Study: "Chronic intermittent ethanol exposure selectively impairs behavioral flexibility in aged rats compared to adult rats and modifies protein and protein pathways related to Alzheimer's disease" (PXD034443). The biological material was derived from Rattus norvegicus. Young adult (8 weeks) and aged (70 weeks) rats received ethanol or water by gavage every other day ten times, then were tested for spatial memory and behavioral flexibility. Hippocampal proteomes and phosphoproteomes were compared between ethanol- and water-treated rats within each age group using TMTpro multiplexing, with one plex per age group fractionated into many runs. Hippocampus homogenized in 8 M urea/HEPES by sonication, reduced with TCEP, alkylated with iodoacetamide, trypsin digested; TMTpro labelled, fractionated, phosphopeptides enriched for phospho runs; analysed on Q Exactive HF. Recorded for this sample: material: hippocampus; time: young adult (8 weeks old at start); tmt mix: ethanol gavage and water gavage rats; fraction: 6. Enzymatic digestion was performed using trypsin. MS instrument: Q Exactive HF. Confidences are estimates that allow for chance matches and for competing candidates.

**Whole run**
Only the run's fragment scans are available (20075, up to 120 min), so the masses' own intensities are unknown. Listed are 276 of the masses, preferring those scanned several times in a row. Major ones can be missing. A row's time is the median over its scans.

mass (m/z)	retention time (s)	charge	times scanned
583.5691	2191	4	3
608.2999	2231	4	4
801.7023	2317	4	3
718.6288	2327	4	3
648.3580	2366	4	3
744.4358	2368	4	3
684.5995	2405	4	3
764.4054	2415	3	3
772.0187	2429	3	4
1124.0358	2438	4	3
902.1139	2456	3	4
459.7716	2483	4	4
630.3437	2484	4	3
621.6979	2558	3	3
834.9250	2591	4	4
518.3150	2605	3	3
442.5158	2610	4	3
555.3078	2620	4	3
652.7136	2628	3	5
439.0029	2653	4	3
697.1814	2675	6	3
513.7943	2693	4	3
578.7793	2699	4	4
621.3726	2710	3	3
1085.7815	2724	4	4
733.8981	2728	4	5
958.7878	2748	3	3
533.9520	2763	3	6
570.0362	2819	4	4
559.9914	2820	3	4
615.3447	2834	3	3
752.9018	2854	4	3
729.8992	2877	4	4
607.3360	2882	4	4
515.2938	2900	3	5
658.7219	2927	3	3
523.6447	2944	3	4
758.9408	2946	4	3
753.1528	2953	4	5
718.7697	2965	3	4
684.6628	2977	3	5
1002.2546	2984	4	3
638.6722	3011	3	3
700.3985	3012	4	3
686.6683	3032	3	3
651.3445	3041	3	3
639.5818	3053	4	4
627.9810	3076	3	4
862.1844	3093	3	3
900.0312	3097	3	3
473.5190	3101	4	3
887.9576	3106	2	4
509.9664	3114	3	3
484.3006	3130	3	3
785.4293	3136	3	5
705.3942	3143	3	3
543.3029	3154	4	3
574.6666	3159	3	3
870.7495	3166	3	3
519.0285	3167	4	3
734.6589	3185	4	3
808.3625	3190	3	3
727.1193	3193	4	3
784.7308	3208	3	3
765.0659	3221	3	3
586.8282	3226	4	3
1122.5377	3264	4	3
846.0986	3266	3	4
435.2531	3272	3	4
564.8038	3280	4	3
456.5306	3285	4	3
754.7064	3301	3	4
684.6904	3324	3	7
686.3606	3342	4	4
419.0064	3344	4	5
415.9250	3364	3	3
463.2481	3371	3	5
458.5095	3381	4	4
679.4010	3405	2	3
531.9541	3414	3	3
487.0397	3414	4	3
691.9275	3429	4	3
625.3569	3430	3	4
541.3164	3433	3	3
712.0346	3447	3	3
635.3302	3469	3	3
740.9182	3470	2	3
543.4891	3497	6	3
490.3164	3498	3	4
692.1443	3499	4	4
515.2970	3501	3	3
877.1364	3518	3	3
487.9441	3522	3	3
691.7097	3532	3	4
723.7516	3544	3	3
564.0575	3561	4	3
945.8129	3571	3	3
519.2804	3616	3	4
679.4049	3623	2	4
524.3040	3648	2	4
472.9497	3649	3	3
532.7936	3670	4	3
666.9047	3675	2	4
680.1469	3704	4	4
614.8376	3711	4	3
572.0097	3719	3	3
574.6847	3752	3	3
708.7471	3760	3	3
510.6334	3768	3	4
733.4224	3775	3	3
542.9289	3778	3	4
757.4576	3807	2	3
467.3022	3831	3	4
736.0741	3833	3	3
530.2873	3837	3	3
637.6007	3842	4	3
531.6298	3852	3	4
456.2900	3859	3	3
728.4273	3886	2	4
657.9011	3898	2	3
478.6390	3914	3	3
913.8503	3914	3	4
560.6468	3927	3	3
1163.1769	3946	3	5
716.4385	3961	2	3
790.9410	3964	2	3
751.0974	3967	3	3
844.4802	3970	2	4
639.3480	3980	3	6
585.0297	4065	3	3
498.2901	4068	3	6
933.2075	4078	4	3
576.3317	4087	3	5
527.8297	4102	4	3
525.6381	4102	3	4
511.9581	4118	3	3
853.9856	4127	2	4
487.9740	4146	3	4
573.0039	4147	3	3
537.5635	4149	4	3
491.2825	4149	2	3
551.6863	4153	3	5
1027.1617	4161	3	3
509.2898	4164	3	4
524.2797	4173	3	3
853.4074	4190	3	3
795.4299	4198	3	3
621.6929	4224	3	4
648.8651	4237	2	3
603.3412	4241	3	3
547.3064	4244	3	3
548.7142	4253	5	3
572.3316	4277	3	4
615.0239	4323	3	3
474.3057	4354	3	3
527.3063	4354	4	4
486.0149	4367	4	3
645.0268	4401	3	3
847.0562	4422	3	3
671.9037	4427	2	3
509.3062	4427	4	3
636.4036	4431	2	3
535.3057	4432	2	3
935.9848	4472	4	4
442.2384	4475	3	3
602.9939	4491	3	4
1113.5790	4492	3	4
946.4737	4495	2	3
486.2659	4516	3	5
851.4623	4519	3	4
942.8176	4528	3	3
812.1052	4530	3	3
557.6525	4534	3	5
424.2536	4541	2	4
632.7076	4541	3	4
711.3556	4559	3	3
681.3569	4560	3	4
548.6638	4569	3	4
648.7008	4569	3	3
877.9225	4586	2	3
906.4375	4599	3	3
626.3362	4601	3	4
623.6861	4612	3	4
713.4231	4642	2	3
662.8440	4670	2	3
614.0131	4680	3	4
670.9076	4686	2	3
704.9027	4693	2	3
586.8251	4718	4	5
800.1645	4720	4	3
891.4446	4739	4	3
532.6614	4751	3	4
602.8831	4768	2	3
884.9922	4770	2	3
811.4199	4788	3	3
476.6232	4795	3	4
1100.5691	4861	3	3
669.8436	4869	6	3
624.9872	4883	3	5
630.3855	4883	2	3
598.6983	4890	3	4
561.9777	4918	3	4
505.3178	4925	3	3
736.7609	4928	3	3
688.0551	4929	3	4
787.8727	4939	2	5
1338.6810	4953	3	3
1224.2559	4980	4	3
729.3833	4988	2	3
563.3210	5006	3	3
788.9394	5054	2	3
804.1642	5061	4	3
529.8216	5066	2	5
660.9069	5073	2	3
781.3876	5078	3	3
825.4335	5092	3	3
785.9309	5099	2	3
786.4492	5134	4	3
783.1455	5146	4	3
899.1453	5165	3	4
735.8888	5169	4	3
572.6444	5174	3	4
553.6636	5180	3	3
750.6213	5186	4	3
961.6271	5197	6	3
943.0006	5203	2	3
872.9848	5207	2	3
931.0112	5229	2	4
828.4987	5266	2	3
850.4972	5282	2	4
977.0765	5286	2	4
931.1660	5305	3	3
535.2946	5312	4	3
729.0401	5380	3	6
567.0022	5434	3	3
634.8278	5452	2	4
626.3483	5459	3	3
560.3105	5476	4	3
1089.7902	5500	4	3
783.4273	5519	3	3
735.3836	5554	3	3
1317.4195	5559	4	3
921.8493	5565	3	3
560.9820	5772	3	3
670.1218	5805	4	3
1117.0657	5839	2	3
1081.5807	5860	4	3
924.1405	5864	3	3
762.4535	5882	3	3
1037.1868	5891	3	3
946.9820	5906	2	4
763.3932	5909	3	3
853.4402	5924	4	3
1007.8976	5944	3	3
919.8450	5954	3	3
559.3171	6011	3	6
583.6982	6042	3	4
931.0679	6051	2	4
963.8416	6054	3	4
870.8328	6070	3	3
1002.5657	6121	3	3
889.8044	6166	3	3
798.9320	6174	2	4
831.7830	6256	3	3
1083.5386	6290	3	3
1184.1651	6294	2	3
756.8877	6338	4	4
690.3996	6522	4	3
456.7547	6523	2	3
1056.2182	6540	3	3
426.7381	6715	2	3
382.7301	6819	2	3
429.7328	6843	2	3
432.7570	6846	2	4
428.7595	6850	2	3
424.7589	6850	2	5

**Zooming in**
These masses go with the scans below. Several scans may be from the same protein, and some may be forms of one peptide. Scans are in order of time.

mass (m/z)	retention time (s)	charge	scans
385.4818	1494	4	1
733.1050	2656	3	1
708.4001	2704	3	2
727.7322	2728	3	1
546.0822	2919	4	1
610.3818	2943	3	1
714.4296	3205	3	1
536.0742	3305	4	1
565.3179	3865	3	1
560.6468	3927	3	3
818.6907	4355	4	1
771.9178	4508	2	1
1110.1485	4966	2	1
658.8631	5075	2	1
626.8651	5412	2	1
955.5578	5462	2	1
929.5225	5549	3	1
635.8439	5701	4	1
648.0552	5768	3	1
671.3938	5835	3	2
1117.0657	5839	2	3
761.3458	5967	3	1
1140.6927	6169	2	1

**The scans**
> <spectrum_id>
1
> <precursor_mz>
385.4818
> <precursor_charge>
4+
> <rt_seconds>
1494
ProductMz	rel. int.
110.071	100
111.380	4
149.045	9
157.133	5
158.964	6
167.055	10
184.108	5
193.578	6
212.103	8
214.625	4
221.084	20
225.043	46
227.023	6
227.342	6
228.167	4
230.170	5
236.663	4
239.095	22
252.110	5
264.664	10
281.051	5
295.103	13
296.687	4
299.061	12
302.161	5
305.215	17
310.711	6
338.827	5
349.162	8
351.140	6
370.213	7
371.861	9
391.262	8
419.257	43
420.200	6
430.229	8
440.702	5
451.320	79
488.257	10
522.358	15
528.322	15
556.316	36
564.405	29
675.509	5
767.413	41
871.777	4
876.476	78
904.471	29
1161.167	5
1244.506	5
Candidates, best first:
1. [TMTpro]-NHPNHALK[TMTpro] (very high, 99%)
Ion assignments:
Imm-H: 110.071
internal-PN-CO: 184.108
internal-PN: 212.103
internal-NH: 252.110
b5^3: 302.161
intact tag: 305.215
internal-HPN: 349.162
a1: 391.262
b1: 419.257
internal-PNHA: 420.200
y1: 451.320
b6^2: 488.257
a2: 528.322
b2: 556.316
y2: 564.405
b4: 767.413
a5: 876.476
b5: 904.471

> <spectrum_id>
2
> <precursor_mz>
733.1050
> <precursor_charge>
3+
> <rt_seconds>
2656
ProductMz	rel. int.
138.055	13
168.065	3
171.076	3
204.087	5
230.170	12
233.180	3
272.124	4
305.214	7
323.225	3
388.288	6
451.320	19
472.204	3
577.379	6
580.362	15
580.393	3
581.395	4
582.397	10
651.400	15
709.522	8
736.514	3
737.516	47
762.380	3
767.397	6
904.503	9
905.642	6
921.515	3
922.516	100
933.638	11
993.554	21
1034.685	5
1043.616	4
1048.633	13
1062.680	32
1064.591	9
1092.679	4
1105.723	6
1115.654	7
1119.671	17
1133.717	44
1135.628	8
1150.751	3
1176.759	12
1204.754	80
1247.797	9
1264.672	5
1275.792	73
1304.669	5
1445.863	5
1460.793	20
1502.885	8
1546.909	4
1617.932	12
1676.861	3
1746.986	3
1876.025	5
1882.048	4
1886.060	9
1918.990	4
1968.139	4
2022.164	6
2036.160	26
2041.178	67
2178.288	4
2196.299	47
Candidates, best first:
1. [TMTpro]-K[TMTpro]PVEAAAP[Oxidation]GTAEK[TMTpro] (moderate, 75%)
Ion assignments:
internal-P[Oxidation]G: 171.076
internal-EAA: 272.124
intact tag: 305.214
y1: 451.320
internal-P[Oxidation]GTAE: 472.204
y2: 580.362
y3: 651.400
a1: 709.522
b1: 737.516
y6-H2O: 904.503
a3: 905.642
y6: 922.516
b3: 933.638
y7: 993.554
a4: 1034.685
b4: 1062.680
y8: 1064.591
a5: 1105.723
b5: 1133.717
y9: 1135.628
a6: 1176.759
b6: 1204.754
a7: 1247.797
y10: 1264.672
b7: 1275.792
b9: 1445.863
y12: 1460.793
b10: 1546.909
b11: 1617.932
b12: 1746.986

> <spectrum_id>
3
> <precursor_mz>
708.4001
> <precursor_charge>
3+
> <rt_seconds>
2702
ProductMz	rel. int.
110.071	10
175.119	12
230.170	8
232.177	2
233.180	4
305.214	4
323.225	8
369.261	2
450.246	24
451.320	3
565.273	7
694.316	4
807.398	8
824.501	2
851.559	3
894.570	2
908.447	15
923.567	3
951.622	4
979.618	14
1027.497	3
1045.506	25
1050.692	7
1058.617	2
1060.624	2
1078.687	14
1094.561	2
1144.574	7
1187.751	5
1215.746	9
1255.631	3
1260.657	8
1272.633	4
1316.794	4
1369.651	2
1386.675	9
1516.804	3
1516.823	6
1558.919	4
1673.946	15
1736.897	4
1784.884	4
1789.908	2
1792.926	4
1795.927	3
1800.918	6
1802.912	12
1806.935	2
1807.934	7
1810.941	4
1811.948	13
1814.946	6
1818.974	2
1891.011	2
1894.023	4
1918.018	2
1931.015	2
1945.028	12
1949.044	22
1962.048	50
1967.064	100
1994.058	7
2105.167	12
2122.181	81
Candidates, best first:
1. [TMTpro]-K[TMTpro]NQVHTLEDFQR (very high, 99%)
Ion assignments:
Imm-H: 110.071
y1: 175.119
intact tag: 305.214
b1^2: 369.261
y3: 450.246
y4: 565.273
y5: 694.316
y6: 807.398
b2: 851.559
y7: 908.447
a3: 951.622
b3: 979.618
y8-H2O: 1027.497
y8: 1045.506
a4: 1050.692
b4: 1078.687
y9: 1144.574
a5: 1187.751
b5: 1215.746
y10: 1272.633
b6: 1316.794
y11-NH3: 1369.651
y11: 1386.675
b8: 1558.919
b9: 1673.946

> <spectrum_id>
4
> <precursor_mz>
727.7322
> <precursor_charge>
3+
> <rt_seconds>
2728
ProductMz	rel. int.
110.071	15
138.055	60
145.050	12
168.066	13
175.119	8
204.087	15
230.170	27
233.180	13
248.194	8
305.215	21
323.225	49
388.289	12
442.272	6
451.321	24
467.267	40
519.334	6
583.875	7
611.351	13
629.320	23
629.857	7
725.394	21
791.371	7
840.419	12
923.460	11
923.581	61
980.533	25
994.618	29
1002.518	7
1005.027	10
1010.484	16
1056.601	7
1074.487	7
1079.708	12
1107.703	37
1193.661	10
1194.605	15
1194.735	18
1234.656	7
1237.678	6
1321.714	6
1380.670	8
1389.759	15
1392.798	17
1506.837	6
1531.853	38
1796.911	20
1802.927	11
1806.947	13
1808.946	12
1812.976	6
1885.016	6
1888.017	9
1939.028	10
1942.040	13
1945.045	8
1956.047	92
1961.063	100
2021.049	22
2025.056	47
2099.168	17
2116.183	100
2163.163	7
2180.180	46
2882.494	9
Candidates, best first:
1. [TMTpro]-K[TMTpro]ADALSM[Oxidation]DNC[Carbamidomethyl]K[TMTpro] (very high, 99%)
Ion assignments:
intact tag: 305.215
y1: 451.321
y2: 611.351
y3: 725.394
y4: 840.419
y5-CH4SO: 923.460
b3: 923.581
b4: 994.618
y6-CH4SO: 1010.484
y6: 1074.487
a5: 1079.708
b5: 1107.703
y8-CH4SO: 1194.605
b6: 1194.735
y10-CH4SO: 1380.670
b8-CH4SO: 1392.798
b9-CH4SO: 1506.837

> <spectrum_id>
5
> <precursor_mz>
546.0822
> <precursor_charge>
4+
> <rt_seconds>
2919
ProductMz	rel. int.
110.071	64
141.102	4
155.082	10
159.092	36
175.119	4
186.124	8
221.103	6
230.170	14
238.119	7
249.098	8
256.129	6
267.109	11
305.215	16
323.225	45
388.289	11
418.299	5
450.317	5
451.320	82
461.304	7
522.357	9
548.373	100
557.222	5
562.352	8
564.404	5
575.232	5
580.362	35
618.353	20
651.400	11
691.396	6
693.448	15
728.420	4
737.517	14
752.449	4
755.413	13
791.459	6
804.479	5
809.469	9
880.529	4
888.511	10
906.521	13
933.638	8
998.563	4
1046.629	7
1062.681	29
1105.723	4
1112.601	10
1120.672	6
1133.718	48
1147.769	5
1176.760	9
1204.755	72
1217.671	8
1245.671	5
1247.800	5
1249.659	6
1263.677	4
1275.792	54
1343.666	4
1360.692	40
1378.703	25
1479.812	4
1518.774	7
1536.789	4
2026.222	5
Candidates, best first:
1. [TMTpro]-K[TMTpro]PVEAAAPGTAEK[TMTpro] (very high, 99%)
Ion assignments:
internal-PGT-H2O: 238.119
internal-PGT: 256.129
intact tag: 305.215
y1: 451.320
y2-H2O: 562.352
y2: 580.362
y3: 651.400
b1: 737.517
y4: 752.449
y5-H2O: 791.459
y5: 809.469
y6-H2O: 888.511
y6: 906.521
b3: 933.638
b4: 1062.681
a5: 1105.723
b5: 1133.718
a6: 1176.760
b6: 1204.755
a7: 1247.800
b7: 1275.792

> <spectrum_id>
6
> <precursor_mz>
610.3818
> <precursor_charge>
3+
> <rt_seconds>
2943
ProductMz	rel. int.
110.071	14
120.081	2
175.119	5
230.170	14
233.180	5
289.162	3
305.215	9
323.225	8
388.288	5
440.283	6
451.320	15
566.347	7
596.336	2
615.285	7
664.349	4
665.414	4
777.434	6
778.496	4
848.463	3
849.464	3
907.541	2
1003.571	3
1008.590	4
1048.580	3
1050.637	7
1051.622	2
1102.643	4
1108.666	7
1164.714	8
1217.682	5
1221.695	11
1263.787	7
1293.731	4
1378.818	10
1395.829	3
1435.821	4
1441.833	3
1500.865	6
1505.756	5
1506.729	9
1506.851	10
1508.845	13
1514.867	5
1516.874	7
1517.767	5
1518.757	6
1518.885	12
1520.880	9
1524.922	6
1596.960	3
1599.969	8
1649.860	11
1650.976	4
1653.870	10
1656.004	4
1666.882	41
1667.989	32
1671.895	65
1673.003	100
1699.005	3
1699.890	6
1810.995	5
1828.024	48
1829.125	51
Candidates, best first:
1. [TMTpro]-GK[TMTpro]QELVDK[TMTpro] (high, 90%)
Ion assignments:
intact tag: 305.215
y1: 451.320
y2: 566.347
y3: 665.414
y4: 778.496
y5: 907.541
b5: 1164.714
b6: 1263.787
b7: 1378.818
p: 1829.125

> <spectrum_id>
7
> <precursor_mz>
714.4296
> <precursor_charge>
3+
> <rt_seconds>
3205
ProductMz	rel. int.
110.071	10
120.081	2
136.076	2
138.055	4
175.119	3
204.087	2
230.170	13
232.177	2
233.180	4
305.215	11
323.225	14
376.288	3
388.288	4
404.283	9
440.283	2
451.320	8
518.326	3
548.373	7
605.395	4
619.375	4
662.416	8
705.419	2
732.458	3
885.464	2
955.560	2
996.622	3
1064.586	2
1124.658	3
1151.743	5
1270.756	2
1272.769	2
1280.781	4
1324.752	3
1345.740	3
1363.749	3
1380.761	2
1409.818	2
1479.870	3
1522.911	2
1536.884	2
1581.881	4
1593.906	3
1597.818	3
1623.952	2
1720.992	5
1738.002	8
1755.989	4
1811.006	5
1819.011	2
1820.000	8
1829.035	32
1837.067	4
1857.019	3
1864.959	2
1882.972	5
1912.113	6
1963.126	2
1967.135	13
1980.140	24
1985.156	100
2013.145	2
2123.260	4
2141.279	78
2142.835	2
Candidates, best first:
1. [TMTpro]-VNTLEEGK[TMTpro]GGPK[TMTpro] (very high, 99%)
Ion assignments:
intact tag: 305.215
a1: 376.288
b1: 404.283
y1: 451.320
b2: 518.326
y2: 548.373
y3: 605.395
b3: 619.375
y4: 662.416
y8^2: 705.419
b4: 732.458
y6: 1151.743
y7: 1280.781
y8: 1409.818
b8: 1479.870
y9: 1522.911
b9: 1536.884
b10: 1593.906
y10: 1623.952
y11: 1738.002
p: 2141.279

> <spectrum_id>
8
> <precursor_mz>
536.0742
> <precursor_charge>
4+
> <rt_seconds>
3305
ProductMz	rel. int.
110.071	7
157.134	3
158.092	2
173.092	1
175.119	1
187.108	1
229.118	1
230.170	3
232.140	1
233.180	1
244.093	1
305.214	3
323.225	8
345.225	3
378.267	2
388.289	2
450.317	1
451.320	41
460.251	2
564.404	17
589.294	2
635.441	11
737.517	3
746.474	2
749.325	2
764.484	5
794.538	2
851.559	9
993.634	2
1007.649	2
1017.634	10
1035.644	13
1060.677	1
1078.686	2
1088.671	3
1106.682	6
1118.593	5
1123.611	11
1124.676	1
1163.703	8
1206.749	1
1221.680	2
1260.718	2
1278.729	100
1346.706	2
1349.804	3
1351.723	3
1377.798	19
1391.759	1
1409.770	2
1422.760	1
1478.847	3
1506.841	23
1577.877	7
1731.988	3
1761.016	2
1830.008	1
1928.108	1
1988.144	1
Candidates, best first:
1. [TMTpro]-K[TMTpro]GGPSAGDVEAIK[TMTpro] (very high, 99%)
Ion assignments:
internal-VE: 229.118
internal-AGD: 244.093
intact tag: 305.214
y1: 451.320
y2: 564.404
y3: 635.441
b1: 737.517
y4-H2O: 746.474
y4: 764.484
b2: 794.538
b3: 851.559
a5: 1007.649
b5-H2O: 1017.634
b5: 1035.644
a6: 1078.686
b6-H2O: 1088.671
b6: 1106.682
b7: 1163.703
b8-H2O: 1260.718
b8: 1278.729
a9: 1349.804
b9: 1377.798
a10: 1478.847
b10: 1506.841
b11: 1577.877

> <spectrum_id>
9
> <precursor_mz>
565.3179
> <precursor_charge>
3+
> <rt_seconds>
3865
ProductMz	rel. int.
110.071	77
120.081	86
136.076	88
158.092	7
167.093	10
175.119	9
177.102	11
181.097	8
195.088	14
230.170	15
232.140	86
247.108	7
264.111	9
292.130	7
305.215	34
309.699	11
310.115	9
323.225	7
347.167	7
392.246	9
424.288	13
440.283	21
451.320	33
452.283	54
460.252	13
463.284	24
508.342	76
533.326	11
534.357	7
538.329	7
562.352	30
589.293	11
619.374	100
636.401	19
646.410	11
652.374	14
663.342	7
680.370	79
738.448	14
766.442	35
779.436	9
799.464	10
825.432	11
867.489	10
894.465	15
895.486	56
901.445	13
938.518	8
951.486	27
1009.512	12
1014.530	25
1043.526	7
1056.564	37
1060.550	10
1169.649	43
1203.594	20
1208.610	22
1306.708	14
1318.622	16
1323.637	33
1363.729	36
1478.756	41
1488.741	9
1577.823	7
Candidates, best first:
1. [TMTpro]-SAVGFEYQGK[TMTpro] (very high, 99%)
Ion assignments:
Imm-F: 120.081
Imm-Y: 136.076
intact tag: 305.215
b1: 392.246
y1: 451.320
b2: 463.284
y2: 508.342
a3: 534.357
b3: 562.352
b4: 619.374
y3: 636.401
a5: 738.448
b5: 766.442
y4: 799.464
a6: 867.489
b6: 895.486

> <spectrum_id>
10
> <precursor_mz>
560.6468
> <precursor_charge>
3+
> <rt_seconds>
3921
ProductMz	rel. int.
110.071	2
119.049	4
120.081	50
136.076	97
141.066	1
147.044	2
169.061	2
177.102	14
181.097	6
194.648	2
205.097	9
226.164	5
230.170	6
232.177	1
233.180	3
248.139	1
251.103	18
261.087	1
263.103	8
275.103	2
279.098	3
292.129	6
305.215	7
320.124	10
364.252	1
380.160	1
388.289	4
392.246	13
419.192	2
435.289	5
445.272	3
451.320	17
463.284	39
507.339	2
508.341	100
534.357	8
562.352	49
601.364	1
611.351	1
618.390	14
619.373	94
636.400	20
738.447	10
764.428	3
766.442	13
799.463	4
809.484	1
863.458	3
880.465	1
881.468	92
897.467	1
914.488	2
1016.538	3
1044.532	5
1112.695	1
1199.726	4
Candidates, best first:
1. [TMTpro]-SAVGFDYQGK[TMTpro] (very high, 99%)
Ion assignments:
Imm-F: 120.081
Imm-Y: 136.076
internal-GF-CO: 177.102
internal-GF: 205.097
y1^2: 226.164
internal-DY-CO: 251.103
internal-FD: 263.103
internal-DY: 279.098
internal-YQ: 292.129
intact tag: 305.215
internal-GFD: 320.124
a1: 364.252
b1: 392.246
internal-VGFD: 419.192
a2: 435.289
b2-H2O: 445.272
y1: 451.320
b2: 463.284
y2: 508.341
a3: 534.357
b3: 562.352
b4-H2O: 601.364
y3-H2O: 618.390
b4: 619.373
y3: 636.400
a5: 738.447
b5: 766.442
y4: 799.463
b6-H2O: 863.458
b6: 881.468
y5-NH3: 897.467
y5: 914.488
a7: 1016.538
b7: 1044.532

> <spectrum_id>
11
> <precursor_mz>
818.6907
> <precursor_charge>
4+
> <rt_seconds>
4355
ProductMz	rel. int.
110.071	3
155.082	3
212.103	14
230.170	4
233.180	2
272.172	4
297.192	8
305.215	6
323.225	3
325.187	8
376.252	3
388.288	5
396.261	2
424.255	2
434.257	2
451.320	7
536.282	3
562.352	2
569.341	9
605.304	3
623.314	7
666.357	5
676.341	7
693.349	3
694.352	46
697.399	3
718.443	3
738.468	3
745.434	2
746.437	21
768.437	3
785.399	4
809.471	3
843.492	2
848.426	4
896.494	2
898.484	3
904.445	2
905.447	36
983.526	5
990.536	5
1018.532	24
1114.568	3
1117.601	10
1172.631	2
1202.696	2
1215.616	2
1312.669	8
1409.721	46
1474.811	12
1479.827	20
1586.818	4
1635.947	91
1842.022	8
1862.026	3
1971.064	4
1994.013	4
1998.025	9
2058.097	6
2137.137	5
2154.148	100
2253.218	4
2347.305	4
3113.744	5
Candidates, best first:
1. [TMTpro]-AC[Carbamidomethyl]SAPGGLVPSEK[TMTpro]PPTMSQAQPSIPR (very high, 99%)
Ion assignments:
internal-PGG: 212.103
y2: 272.172
intact tag: 305.215
internal-PGGL: 325.187
b1: 376.252
internal-PGGLV: 424.255
b2: 536.282
y5: 569.341
b3-H2O: 605.304
b3: 623.314
a4: 666.357
b4-H2O: 676.341
b4: 694.352
y6: 697.399
internal-PSEK[TMTpro]: 746.437
y7: 768.437
internal-PSEK[TMTpro]P: 843.492
b6: 848.426
y8: 896.494
b7: 905.447
y9: 983.526
a8: 990.536
b8: 1018.532
y10: 1114.568
b9: 1117.601
y11: 1215.616
y12: 1312.669
y13: 1409.721
y14: 1842.022
y15: 1971.064
y16: 2058.097
y17-H2O: 2137.137

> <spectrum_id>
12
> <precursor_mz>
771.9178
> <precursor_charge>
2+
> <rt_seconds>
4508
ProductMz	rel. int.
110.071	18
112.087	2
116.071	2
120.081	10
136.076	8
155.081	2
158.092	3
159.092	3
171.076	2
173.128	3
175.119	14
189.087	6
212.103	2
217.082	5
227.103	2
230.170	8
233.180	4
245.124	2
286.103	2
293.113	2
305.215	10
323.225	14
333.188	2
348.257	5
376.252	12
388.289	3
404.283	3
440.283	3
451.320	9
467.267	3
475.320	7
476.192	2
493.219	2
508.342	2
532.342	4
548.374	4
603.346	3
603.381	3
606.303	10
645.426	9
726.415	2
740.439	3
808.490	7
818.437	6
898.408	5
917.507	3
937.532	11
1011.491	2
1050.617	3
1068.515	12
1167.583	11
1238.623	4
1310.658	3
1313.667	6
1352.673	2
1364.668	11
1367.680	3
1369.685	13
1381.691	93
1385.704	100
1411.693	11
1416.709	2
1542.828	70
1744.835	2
Candidates, best first:
1. [TMTpro]-AVGLYELC[Carbamidomethyl]ASR (very high, 99%)
Ion assignments:
Imm-R-NH3: 112.087
Imm-Y: 136.076
y1-NH3: 158.092
y1: 175.119
y2-NH3: 245.124
intact tag: 305.215
y3: 333.188
a1: 348.257
b1: 376.252
b2: 475.320
y4-NH3: 476.192
y4: 493.219
b3: 532.342
y5: 606.303
b4: 645.426
b5: 808.490
y7: 898.408
b6: 937.532
y8: 1011.491
b7: 1050.617
y9: 1068.515
y10: 1167.583
p: 1542.828

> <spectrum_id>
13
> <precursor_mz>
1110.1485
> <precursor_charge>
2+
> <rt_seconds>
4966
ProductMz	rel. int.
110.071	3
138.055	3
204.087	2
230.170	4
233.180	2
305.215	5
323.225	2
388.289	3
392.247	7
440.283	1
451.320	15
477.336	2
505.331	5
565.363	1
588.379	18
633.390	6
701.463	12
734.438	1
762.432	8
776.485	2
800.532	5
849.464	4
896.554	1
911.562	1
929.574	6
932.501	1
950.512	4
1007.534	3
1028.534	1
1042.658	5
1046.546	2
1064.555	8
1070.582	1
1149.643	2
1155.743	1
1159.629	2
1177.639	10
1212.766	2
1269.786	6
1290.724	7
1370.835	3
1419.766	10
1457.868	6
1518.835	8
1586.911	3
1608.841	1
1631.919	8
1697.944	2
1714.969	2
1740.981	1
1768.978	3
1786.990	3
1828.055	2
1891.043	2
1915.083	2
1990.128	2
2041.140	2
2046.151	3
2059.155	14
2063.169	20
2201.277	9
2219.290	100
Candidates, best first:
1. [TMTpro]-SIQESTGGIIEVLHK[TMTpro] (very high, 99%)
Ion assignments:
Imm-H: 110.071
intact tag: 305.215
b1: 392.247
y1: 451.320
a2: 477.336
b2: 505.331
y2: 588.379
b3: 633.390
y3: 701.463
a4: 734.438
b4: 762.432
y4: 800.532
b5: 849.464
y5-H2O: 911.562
y5: 929.574
b6-H2O: 932.501
b6: 950.512
b7: 1007.534
y6: 1042.658
b8-H2O: 1046.546
b8: 1064.555
a9: 1149.643
y7: 1155.743
b9-H2O: 1159.629
b9: 1177.639
y8: 1212.766
y9: 1269.786
b10: 1290.724
y10: 1370.835
b11: 1419.766
y11: 1457.868
b12: 1518.835
y12: 1586.911
b13: 1631.919
y13-NH3: 1697.944
y13: 1714.969
a14: 1740.981
b14: 1768.978
y14: 1828.055
p: 2219.290

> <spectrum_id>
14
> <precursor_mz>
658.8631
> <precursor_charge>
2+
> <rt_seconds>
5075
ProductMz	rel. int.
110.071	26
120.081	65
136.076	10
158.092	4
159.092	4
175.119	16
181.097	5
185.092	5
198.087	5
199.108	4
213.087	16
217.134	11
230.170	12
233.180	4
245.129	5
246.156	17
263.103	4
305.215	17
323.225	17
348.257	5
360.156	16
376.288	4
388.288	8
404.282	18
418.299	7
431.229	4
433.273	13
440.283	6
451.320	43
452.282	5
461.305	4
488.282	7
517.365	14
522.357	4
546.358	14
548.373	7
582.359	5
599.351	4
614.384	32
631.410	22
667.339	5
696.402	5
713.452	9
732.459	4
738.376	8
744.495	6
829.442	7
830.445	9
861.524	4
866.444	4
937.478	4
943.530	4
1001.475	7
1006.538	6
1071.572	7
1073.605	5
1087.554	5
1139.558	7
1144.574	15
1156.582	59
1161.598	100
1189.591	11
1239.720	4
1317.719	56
Candidates, best first:
1. [TMTpro]-FFTELEAR (very high, 98%)
Ion assignments:
Imm-F: 120.081
y1-NH3: 158.092
y1: 175.119
y2: 246.156
intact tag: 305.215
b1: 452.282
y4: 488.282
b2: 599.351
b4: 829.442
b6: 1071.572

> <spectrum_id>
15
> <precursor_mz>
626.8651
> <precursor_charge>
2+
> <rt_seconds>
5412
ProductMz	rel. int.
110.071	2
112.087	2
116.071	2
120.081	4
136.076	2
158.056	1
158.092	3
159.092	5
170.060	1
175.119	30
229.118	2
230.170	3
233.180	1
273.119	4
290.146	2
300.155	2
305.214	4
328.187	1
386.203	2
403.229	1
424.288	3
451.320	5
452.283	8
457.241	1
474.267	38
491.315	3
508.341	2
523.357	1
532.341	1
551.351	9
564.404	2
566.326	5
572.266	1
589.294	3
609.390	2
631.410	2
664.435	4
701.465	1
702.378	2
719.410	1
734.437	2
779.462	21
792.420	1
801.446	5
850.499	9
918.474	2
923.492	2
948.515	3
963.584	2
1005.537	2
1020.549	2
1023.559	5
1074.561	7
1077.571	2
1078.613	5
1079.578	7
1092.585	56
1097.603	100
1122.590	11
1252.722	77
Candidates, best first:
1. [TMTpro]-FVLDALDR (very high, 99%)
Ion assignments:
Imm-R-NH3: 112.087
Imm-F: 120.081
y1-NH3: 158.092
y1: 175.119
y2-NH3: 273.119
y2: 290.146
internal-LDA: 300.155
intact tag: 305.214
internal-VLD: 328.187
y3-NH3: 386.203
y3: 403.229
a1: 424.288
b1: 452.283
y4-NH3: 457.241
y4: 474.267
a2: 523.357
b2: 551.351
y5-NH3: 572.266
y5: 589.294
b3: 664.435
y6: 702.378
b4: 779.462
y7: 801.446
b5: 850.499
b6: 963.584
b7: 1078.613
p: 1252.722

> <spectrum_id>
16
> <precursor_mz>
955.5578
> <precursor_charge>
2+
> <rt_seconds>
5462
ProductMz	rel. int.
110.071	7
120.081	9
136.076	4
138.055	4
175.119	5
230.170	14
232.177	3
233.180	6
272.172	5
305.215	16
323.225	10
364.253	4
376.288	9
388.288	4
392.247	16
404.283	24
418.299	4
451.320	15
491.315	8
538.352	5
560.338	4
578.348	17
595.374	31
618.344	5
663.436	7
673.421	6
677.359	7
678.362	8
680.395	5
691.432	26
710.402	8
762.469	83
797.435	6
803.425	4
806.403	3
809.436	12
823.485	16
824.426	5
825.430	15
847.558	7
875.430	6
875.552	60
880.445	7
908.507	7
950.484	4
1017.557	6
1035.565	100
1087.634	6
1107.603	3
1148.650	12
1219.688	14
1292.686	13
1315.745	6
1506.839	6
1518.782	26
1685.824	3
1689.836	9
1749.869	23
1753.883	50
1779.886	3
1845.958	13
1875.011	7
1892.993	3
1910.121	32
Candidates, best first:
1. [TMTpro]-VSSIAIPDLDGSK[TMTpro] (very high, 99%)
Ion assignments:
intact tag: 305.215
a1: 376.288
b1: 404.283
y1: 451.320
b2: 491.315
y2: 538.352
b3-H2O: 560.338
b3: 578.348
y3: 595.374
a4: 663.436
b4-H2O: 673.421
b4: 691.432
y4: 710.402
b5: 762.469
y5: 823.485
a6: 847.558
b6: 875.552
y7-H2O: 1017.557
y7: 1035.565
b8: 1087.634
y8: 1148.650
y9: 1219.688
b10: 1315.745
y12: 1506.839
p: 1910.121

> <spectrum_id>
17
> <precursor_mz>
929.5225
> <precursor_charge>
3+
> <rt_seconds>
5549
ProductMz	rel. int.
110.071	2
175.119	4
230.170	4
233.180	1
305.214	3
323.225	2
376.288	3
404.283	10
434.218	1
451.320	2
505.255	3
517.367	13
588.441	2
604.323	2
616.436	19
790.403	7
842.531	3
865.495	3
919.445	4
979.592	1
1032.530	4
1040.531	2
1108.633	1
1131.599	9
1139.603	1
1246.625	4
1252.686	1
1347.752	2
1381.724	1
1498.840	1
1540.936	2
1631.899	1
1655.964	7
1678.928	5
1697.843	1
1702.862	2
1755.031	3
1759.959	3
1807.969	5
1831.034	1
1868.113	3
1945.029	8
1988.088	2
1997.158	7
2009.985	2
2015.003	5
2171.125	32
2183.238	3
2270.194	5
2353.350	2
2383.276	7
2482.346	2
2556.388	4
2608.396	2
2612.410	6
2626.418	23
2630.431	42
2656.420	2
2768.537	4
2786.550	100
Candidates, best first:
1. [TMTpro]-VLVPEHEK[TMTpro]DVLEWVAC[Carbamidomethyl]VR (very high, 99%)
Ion assignments:
Imm-H: 110.071
y1: 175.119
intact tag: 305.214
a1: 376.288
b1: 404.283
y3: 434.218
y4: 505.255
b2: 517.367
a3: 588.441
y5: 604.323
b3: 616.436
y6: 790.403
b5: 842.531
y7: 919.445
b6: 979.592
y8: 1032.530
internal-PEHEK[TMTpro]D: 1040.531
b7: 1108.633
y9: 1131.599
y10: 1246.625
b8: 1540.936
b9: 1655.964
y11: 1678.928
b10: 1755.031
y12: 1807.969
b11: 1868.113
y13: 1945.029
b12: 1997.158
y15: 2171.125
b13: 2183.238
y16: 2270.194
b15: 2353.350
y17: 2383.276
p: 2786.550

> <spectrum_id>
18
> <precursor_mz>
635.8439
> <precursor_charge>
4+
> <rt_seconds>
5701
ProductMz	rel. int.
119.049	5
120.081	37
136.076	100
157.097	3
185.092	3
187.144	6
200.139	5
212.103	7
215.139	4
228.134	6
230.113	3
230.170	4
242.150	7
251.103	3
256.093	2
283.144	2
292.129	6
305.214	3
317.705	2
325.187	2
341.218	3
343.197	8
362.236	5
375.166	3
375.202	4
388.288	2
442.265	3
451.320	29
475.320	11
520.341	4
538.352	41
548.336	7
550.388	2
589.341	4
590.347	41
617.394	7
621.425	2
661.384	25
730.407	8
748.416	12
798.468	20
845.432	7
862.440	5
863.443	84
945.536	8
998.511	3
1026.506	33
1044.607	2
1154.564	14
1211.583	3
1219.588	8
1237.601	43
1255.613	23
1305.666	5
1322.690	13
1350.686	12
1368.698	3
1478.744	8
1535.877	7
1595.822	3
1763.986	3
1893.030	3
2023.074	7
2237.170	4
Candidates, best first:
1. [TMTpro]-GIDASDYQTIQVFYPSK[TMTpro] (very high, 99%)
Ion assignments:
Imm-F: 120.081
Imm-Y: 136.076
internal-PS-CO: 157.097
internal-PS: 185.092
internal-TI-CO: 187.144
internal-QV-CO: 200.139
internal-QT-H2O: 212.103
internal-TI: 215.139
internal-QV: 228.134
internal-QT: 230.113
internal-IQ: 242.150
internal-YQ: 292.129
intact tag: 305.214
internal-QTI-H2O: 325.187
internal-IQV: 341.218
internal-QTI: 343.197
b1: 362.236
internal-QVF: 375.202
internal-TIQV: 442.265
y1: 451.320
b2: 475.320
y2-H2O: 520.341
y2: 538.352
b3: 590.347
y3-H2O: 617.394
b4: 661.384
b5-H2O: 730.407
b5: 748.416
y4: 798.468
b6-H2O: 845.432
b6: 863.443
y5: 945.536
a7: 998.511
b7: 1026.506
y6: 1044.607
b8: 1154.564
b9-H2O: 1237.601
b9: 1255.613
b10-H2O: 1350.686
b10: 1368.698
b11-H2O: 1478.744
b12: 1595.822

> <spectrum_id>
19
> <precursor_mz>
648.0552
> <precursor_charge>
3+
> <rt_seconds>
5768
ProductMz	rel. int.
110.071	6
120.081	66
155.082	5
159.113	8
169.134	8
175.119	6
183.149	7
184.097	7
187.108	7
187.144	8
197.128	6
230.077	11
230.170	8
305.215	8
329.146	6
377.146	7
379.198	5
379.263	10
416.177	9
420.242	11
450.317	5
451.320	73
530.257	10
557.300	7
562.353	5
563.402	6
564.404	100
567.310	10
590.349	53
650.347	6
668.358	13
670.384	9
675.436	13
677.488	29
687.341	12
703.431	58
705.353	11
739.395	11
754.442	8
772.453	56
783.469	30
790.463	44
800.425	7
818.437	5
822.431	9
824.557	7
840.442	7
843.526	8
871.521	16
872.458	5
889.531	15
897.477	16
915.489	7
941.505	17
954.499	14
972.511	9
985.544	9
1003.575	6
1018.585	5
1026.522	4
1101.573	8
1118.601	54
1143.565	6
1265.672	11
Candidates, best first: no peptide assigned

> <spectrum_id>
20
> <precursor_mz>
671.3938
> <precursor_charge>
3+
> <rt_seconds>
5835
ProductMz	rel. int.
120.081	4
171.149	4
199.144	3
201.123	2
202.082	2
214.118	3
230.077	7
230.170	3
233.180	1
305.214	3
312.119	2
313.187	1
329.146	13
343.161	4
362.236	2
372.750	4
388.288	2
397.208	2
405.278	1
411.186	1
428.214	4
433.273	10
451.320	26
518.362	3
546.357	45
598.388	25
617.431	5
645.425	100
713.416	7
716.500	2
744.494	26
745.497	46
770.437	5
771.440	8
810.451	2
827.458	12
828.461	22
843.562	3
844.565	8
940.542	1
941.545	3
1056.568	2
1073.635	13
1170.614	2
Candidates, best first:
1. [TMTpro]-GALVVVNDLGGDFK[TMTpro] (very high, 99%)
Ion assignments:
Imm-F: 120.081
internal-VV-CO: 171.149
internal-VV: 199.144
internal-ND-CO: 202.082
internal-VN: 214.118
internal-ND: 230.077
intact tag: 305.214
internal-VVN: 313.187
internal-VND: 329.146
internal-NDL: 343.161
b1: 362.236
a2: 405.278
internal-VVND: 428.214
b2: 433.273
y1: 451.320
a3: 518.362
b3: 546.357
y2: 598.388
a4: 617.431
b4: 645.425
y3: 713.416
a5: 716.500
b5: 744.494
y4: 770.437
y5: 827.458
b6: 843.562
y6: 940.542

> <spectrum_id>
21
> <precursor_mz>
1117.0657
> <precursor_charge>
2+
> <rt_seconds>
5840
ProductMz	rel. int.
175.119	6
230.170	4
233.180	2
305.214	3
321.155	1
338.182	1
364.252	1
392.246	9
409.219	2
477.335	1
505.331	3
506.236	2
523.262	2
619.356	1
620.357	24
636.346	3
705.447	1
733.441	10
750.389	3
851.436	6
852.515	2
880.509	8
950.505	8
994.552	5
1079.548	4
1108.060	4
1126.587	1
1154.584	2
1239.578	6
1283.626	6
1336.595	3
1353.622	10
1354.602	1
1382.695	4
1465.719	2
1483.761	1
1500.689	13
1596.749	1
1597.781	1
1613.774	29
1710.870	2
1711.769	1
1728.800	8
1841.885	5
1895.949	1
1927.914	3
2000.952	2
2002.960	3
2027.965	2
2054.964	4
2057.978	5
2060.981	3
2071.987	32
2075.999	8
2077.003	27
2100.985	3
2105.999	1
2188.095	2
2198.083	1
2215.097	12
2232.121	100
Candidates, best first:
1. [TMTpro]-SLDLFNC[Carbamidomethyl]EVTNLNAYR (very high, 99%)
Ion assignments:
y1: 175.119
intact tag: 305.214
y2-NH3: 321.155
y2: 338.182
a1: 364.252
b1: 392.246
y3: 409.219
a2: 477.335
b2: 505.331
y4-NH3: 506.236
y4: 523.262
b3: 620.357
y5: 636.346
a4: 705.447
b4: 733.441
y6: 750.389
y7: 851.436
a5: 852.515
b5: 880.509
y8: 950.505
b6: 994.552
y9: 1079.548
p-H2O^2: 1108.060
a7: 1126.587
b7: 1154.584
y10: 1239.578
b8: 1283.626
y11-NH3: 1336.595
y11: 1353.622
b9: 1382.695
b10-H2O: 1465.719
y12: 1500.689
y13-NH3: 1596.749
b11: 1597.781
y13: 1613.774
b12: 1710.870
y14-NH3: 1711.769
y14: 1728.800
y15: 1841.885
b14: 1895.949

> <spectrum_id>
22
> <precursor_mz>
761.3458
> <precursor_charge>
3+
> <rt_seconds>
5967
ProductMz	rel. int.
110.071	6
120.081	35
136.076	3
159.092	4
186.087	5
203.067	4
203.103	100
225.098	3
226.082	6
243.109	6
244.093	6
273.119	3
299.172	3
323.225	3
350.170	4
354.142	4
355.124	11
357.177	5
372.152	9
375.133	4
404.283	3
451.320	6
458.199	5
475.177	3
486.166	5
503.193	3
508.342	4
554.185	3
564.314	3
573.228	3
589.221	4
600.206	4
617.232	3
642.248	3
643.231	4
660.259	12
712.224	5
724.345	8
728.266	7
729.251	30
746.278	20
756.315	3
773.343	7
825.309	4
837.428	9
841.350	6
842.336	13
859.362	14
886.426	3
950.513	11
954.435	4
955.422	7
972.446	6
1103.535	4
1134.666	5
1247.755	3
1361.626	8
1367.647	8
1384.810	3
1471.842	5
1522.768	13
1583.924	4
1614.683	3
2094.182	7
Candidates, best first:
1. QNEMNELISDSGQNAITSFPS (high, 90%)
Ion assignments:
Imm-F: 120.081
internal-GQ: 186.087
internal-SD: 203.067
y2: 203.103
b2-H2O: 225.098
b2-NH3: 226.082
b2: 243.109
internal-NE: 244.093
internal-SGQ: 273.119
internal-NAI: 299.172
y3: 350.170
b3-H2O: 354.142
b3-NH3: 355.124
internal-NEL: 357.177
b3: 372.152
internal-NEM: 375.133
b4-NH3: 486.166
b4: 503.193
b5-NH3: 600.206
b5: 617.232
b6-H2O: 728.266
b6-NH3: 729.251
b6: 746.278
b7-H2O: 841.350
b7-NH3: 842.336
b7: 859.362
b8-H2O: 954.435
b8-NH3: 955.422
b8: 972.446
b15-NH3: 1614.683

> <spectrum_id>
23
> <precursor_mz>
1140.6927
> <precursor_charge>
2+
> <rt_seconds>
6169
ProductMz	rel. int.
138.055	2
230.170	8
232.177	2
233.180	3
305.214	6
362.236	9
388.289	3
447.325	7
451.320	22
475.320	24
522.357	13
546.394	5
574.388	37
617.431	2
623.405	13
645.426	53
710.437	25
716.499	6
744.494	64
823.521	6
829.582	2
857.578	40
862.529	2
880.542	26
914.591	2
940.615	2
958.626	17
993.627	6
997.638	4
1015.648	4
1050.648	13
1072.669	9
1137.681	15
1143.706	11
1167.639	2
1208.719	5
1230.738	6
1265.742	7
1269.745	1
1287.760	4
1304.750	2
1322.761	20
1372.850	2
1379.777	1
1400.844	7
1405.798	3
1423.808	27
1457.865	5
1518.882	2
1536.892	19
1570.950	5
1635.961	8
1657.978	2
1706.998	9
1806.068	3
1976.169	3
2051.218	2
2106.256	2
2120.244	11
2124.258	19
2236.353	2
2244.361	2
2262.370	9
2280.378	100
Candidates, best first:
1. [TMTpro]-GLVAVITGGASGLGLSTAK[TMTpro] (very high, 99%)
Ion assignments:
intact tag: 305.214
b1: 362.236
a2: 447.325
y1: 451.320
b2: 475.320
y2: 522.357
a3: 546.394
b3: 574.388
a4: 617.431
y3: 623.405
b4: 645.426
y4: 710.437
a5: 716.499
b5: 744.494
y5: 823.521
a6: 829.582
b6: 857.578
y6-H2O: 862.529
y6: 880.542
b7-H2O: 940.615
b7: 958.626
y7: 993.627
b8-H2O: 997.638
b8: 1015.648
y8: 1050.648
b9: 1072.669
y9: 1137.681
b10: 1143.706
y10: 1208.719
b11: 1230.738
y11: 1265.742
b12-H2O: 1269.745
b12: 1287.760
y12-H2O: 1304.750
y12: 1322.761
a13: 1372.850
b13: 1400.844
y13-H2O: 1405.798
y13: 1423.808
b14: 1457.865
y14-H2O: 1518.882
y14: 1536.892
b15: 1570.950
y15: 1635.961
b16: 1657.978
y16: 1706.998
y17: 1806.068
p: 2280.378

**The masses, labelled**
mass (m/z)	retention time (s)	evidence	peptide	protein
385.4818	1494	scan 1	[TMTpro]-NHPNHALK[TMTpro]	Gjb6
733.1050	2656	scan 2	[TMTpro]-K[TMTpro]PVEAAAP[Oxidation]GTAEK[TMTpro] (uncertain)	Serpinh1, if the peptide is right
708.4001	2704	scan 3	[TMTpro]-K[TMTpro]NQVHTLEDFQR	Hsd17b10
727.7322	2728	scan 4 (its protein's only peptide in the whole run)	[TMTpro]-K[TMTpro]ADALSM[Oxidation]DNC[Carbamidomethyl]K[TMTpro]	Dnajb14 (rests on one peptide)
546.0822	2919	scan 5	[TMTpro]-K[TMTpro]PVEAAAPGTAEK[TMTpro]	Serpinh1
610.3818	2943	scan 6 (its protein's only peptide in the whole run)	[TMTpro]-GK[TMTpro]QELVDK[TMTpro]	Pde11a (rests on one peptide)
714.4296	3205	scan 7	[TMTpro]-VNTLEEGK[TMTpro]GGPK[TMTpro]	Nptx1
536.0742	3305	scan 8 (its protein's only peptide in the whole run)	[TMTpro]-K[TMTpro]GGPSAGDVEAIK[TMTpro]	RCG24640, isoform CRA_d (A6JBN9) (rests on one peptide)
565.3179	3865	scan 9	[TMTpro]-SAVGFEYQGK[TMTpro]	Cttn
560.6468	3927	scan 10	[TMTpro]-SAVGFDYQGK[TMTpro]	Cttn
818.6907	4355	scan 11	[TMTpro]-AC[Carbamidomethyl]SAPGGLVPSEK[TMTpro]PPTMSQAQPSIPR	C2cd2l
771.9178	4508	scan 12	[TMTpro]-AVGLYELC[Carbamidomethyl]ASR	Entpd6
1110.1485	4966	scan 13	[TMTpro]-SIQESTGGIIEVLHK[TMTpro]	Hsd17b4
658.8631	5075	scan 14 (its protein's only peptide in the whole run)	[TMTpro]-FFTELEAR	Arhgef26 (rests on one peptide)
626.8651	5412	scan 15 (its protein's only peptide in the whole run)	[TMTpro]-FVLDALDR	Ankrd63 (rests on one peptide)
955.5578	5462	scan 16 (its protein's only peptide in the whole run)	[TMTpro]-VSSIAIPDLDGSK[TMTpro]	Apc (rests on one peptide)
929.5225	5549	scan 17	[TMTpro]-VLVPEHEK[TMTpro]DVLEWVAC[Carbamidomethyl]VR	Prep
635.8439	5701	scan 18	[TMTpro]-GIDASDYQTIQVFYPSK[TMTpro]	Prep
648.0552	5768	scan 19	unknown	-
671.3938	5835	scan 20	[TMTpro]-GALVVVNDLGGDFK[TMTpro]	Hsd17b4
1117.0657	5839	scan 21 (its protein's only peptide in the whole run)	[TMTpro]-SLDLFNC[Carbamidomethyl]EVTNLNAYR	Anp32a (rests on one peptide)
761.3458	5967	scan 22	QNEMNELISDSGQNAITSFPS	Gjb6
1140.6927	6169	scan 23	[TMTpro]-GLVAVITGGASGLGLSTAK[TMTpro]	Hsd17b10

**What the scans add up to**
- Scans 1 and 22: 2 peptides of Gap junction protein (Gjb6, A6KHB2). These scans cover residues 230-237 and 241-261 of its 261 residues.
- Scans 3 and 23: 2 peptides of 3-hydroxyacyl-CoA dehydrogenase type-2 (Hsd17b10, O70351). These scans cover residues 10-28 and 105-116 of its 261 residues.
- Scans 9 and 10: 2 peptides of Src substrate cortactin (Cttn, Q66HL2). These scans cover residues 135-144 and 172-181 of its 509 residues.
- Scans 13 and 20: 2 peptides of Peroxisomal multifunctional enzyme type 2 (Hsd17b4, P97852). These scans cover residues 33-46 and 287-301 of its 735 residues.
- Scans 17 and 18: 2 peptides of Prolyl endopeptidase (Prep, O70196). These scans cover residues 328-345 and 429-445 of its 710 residues.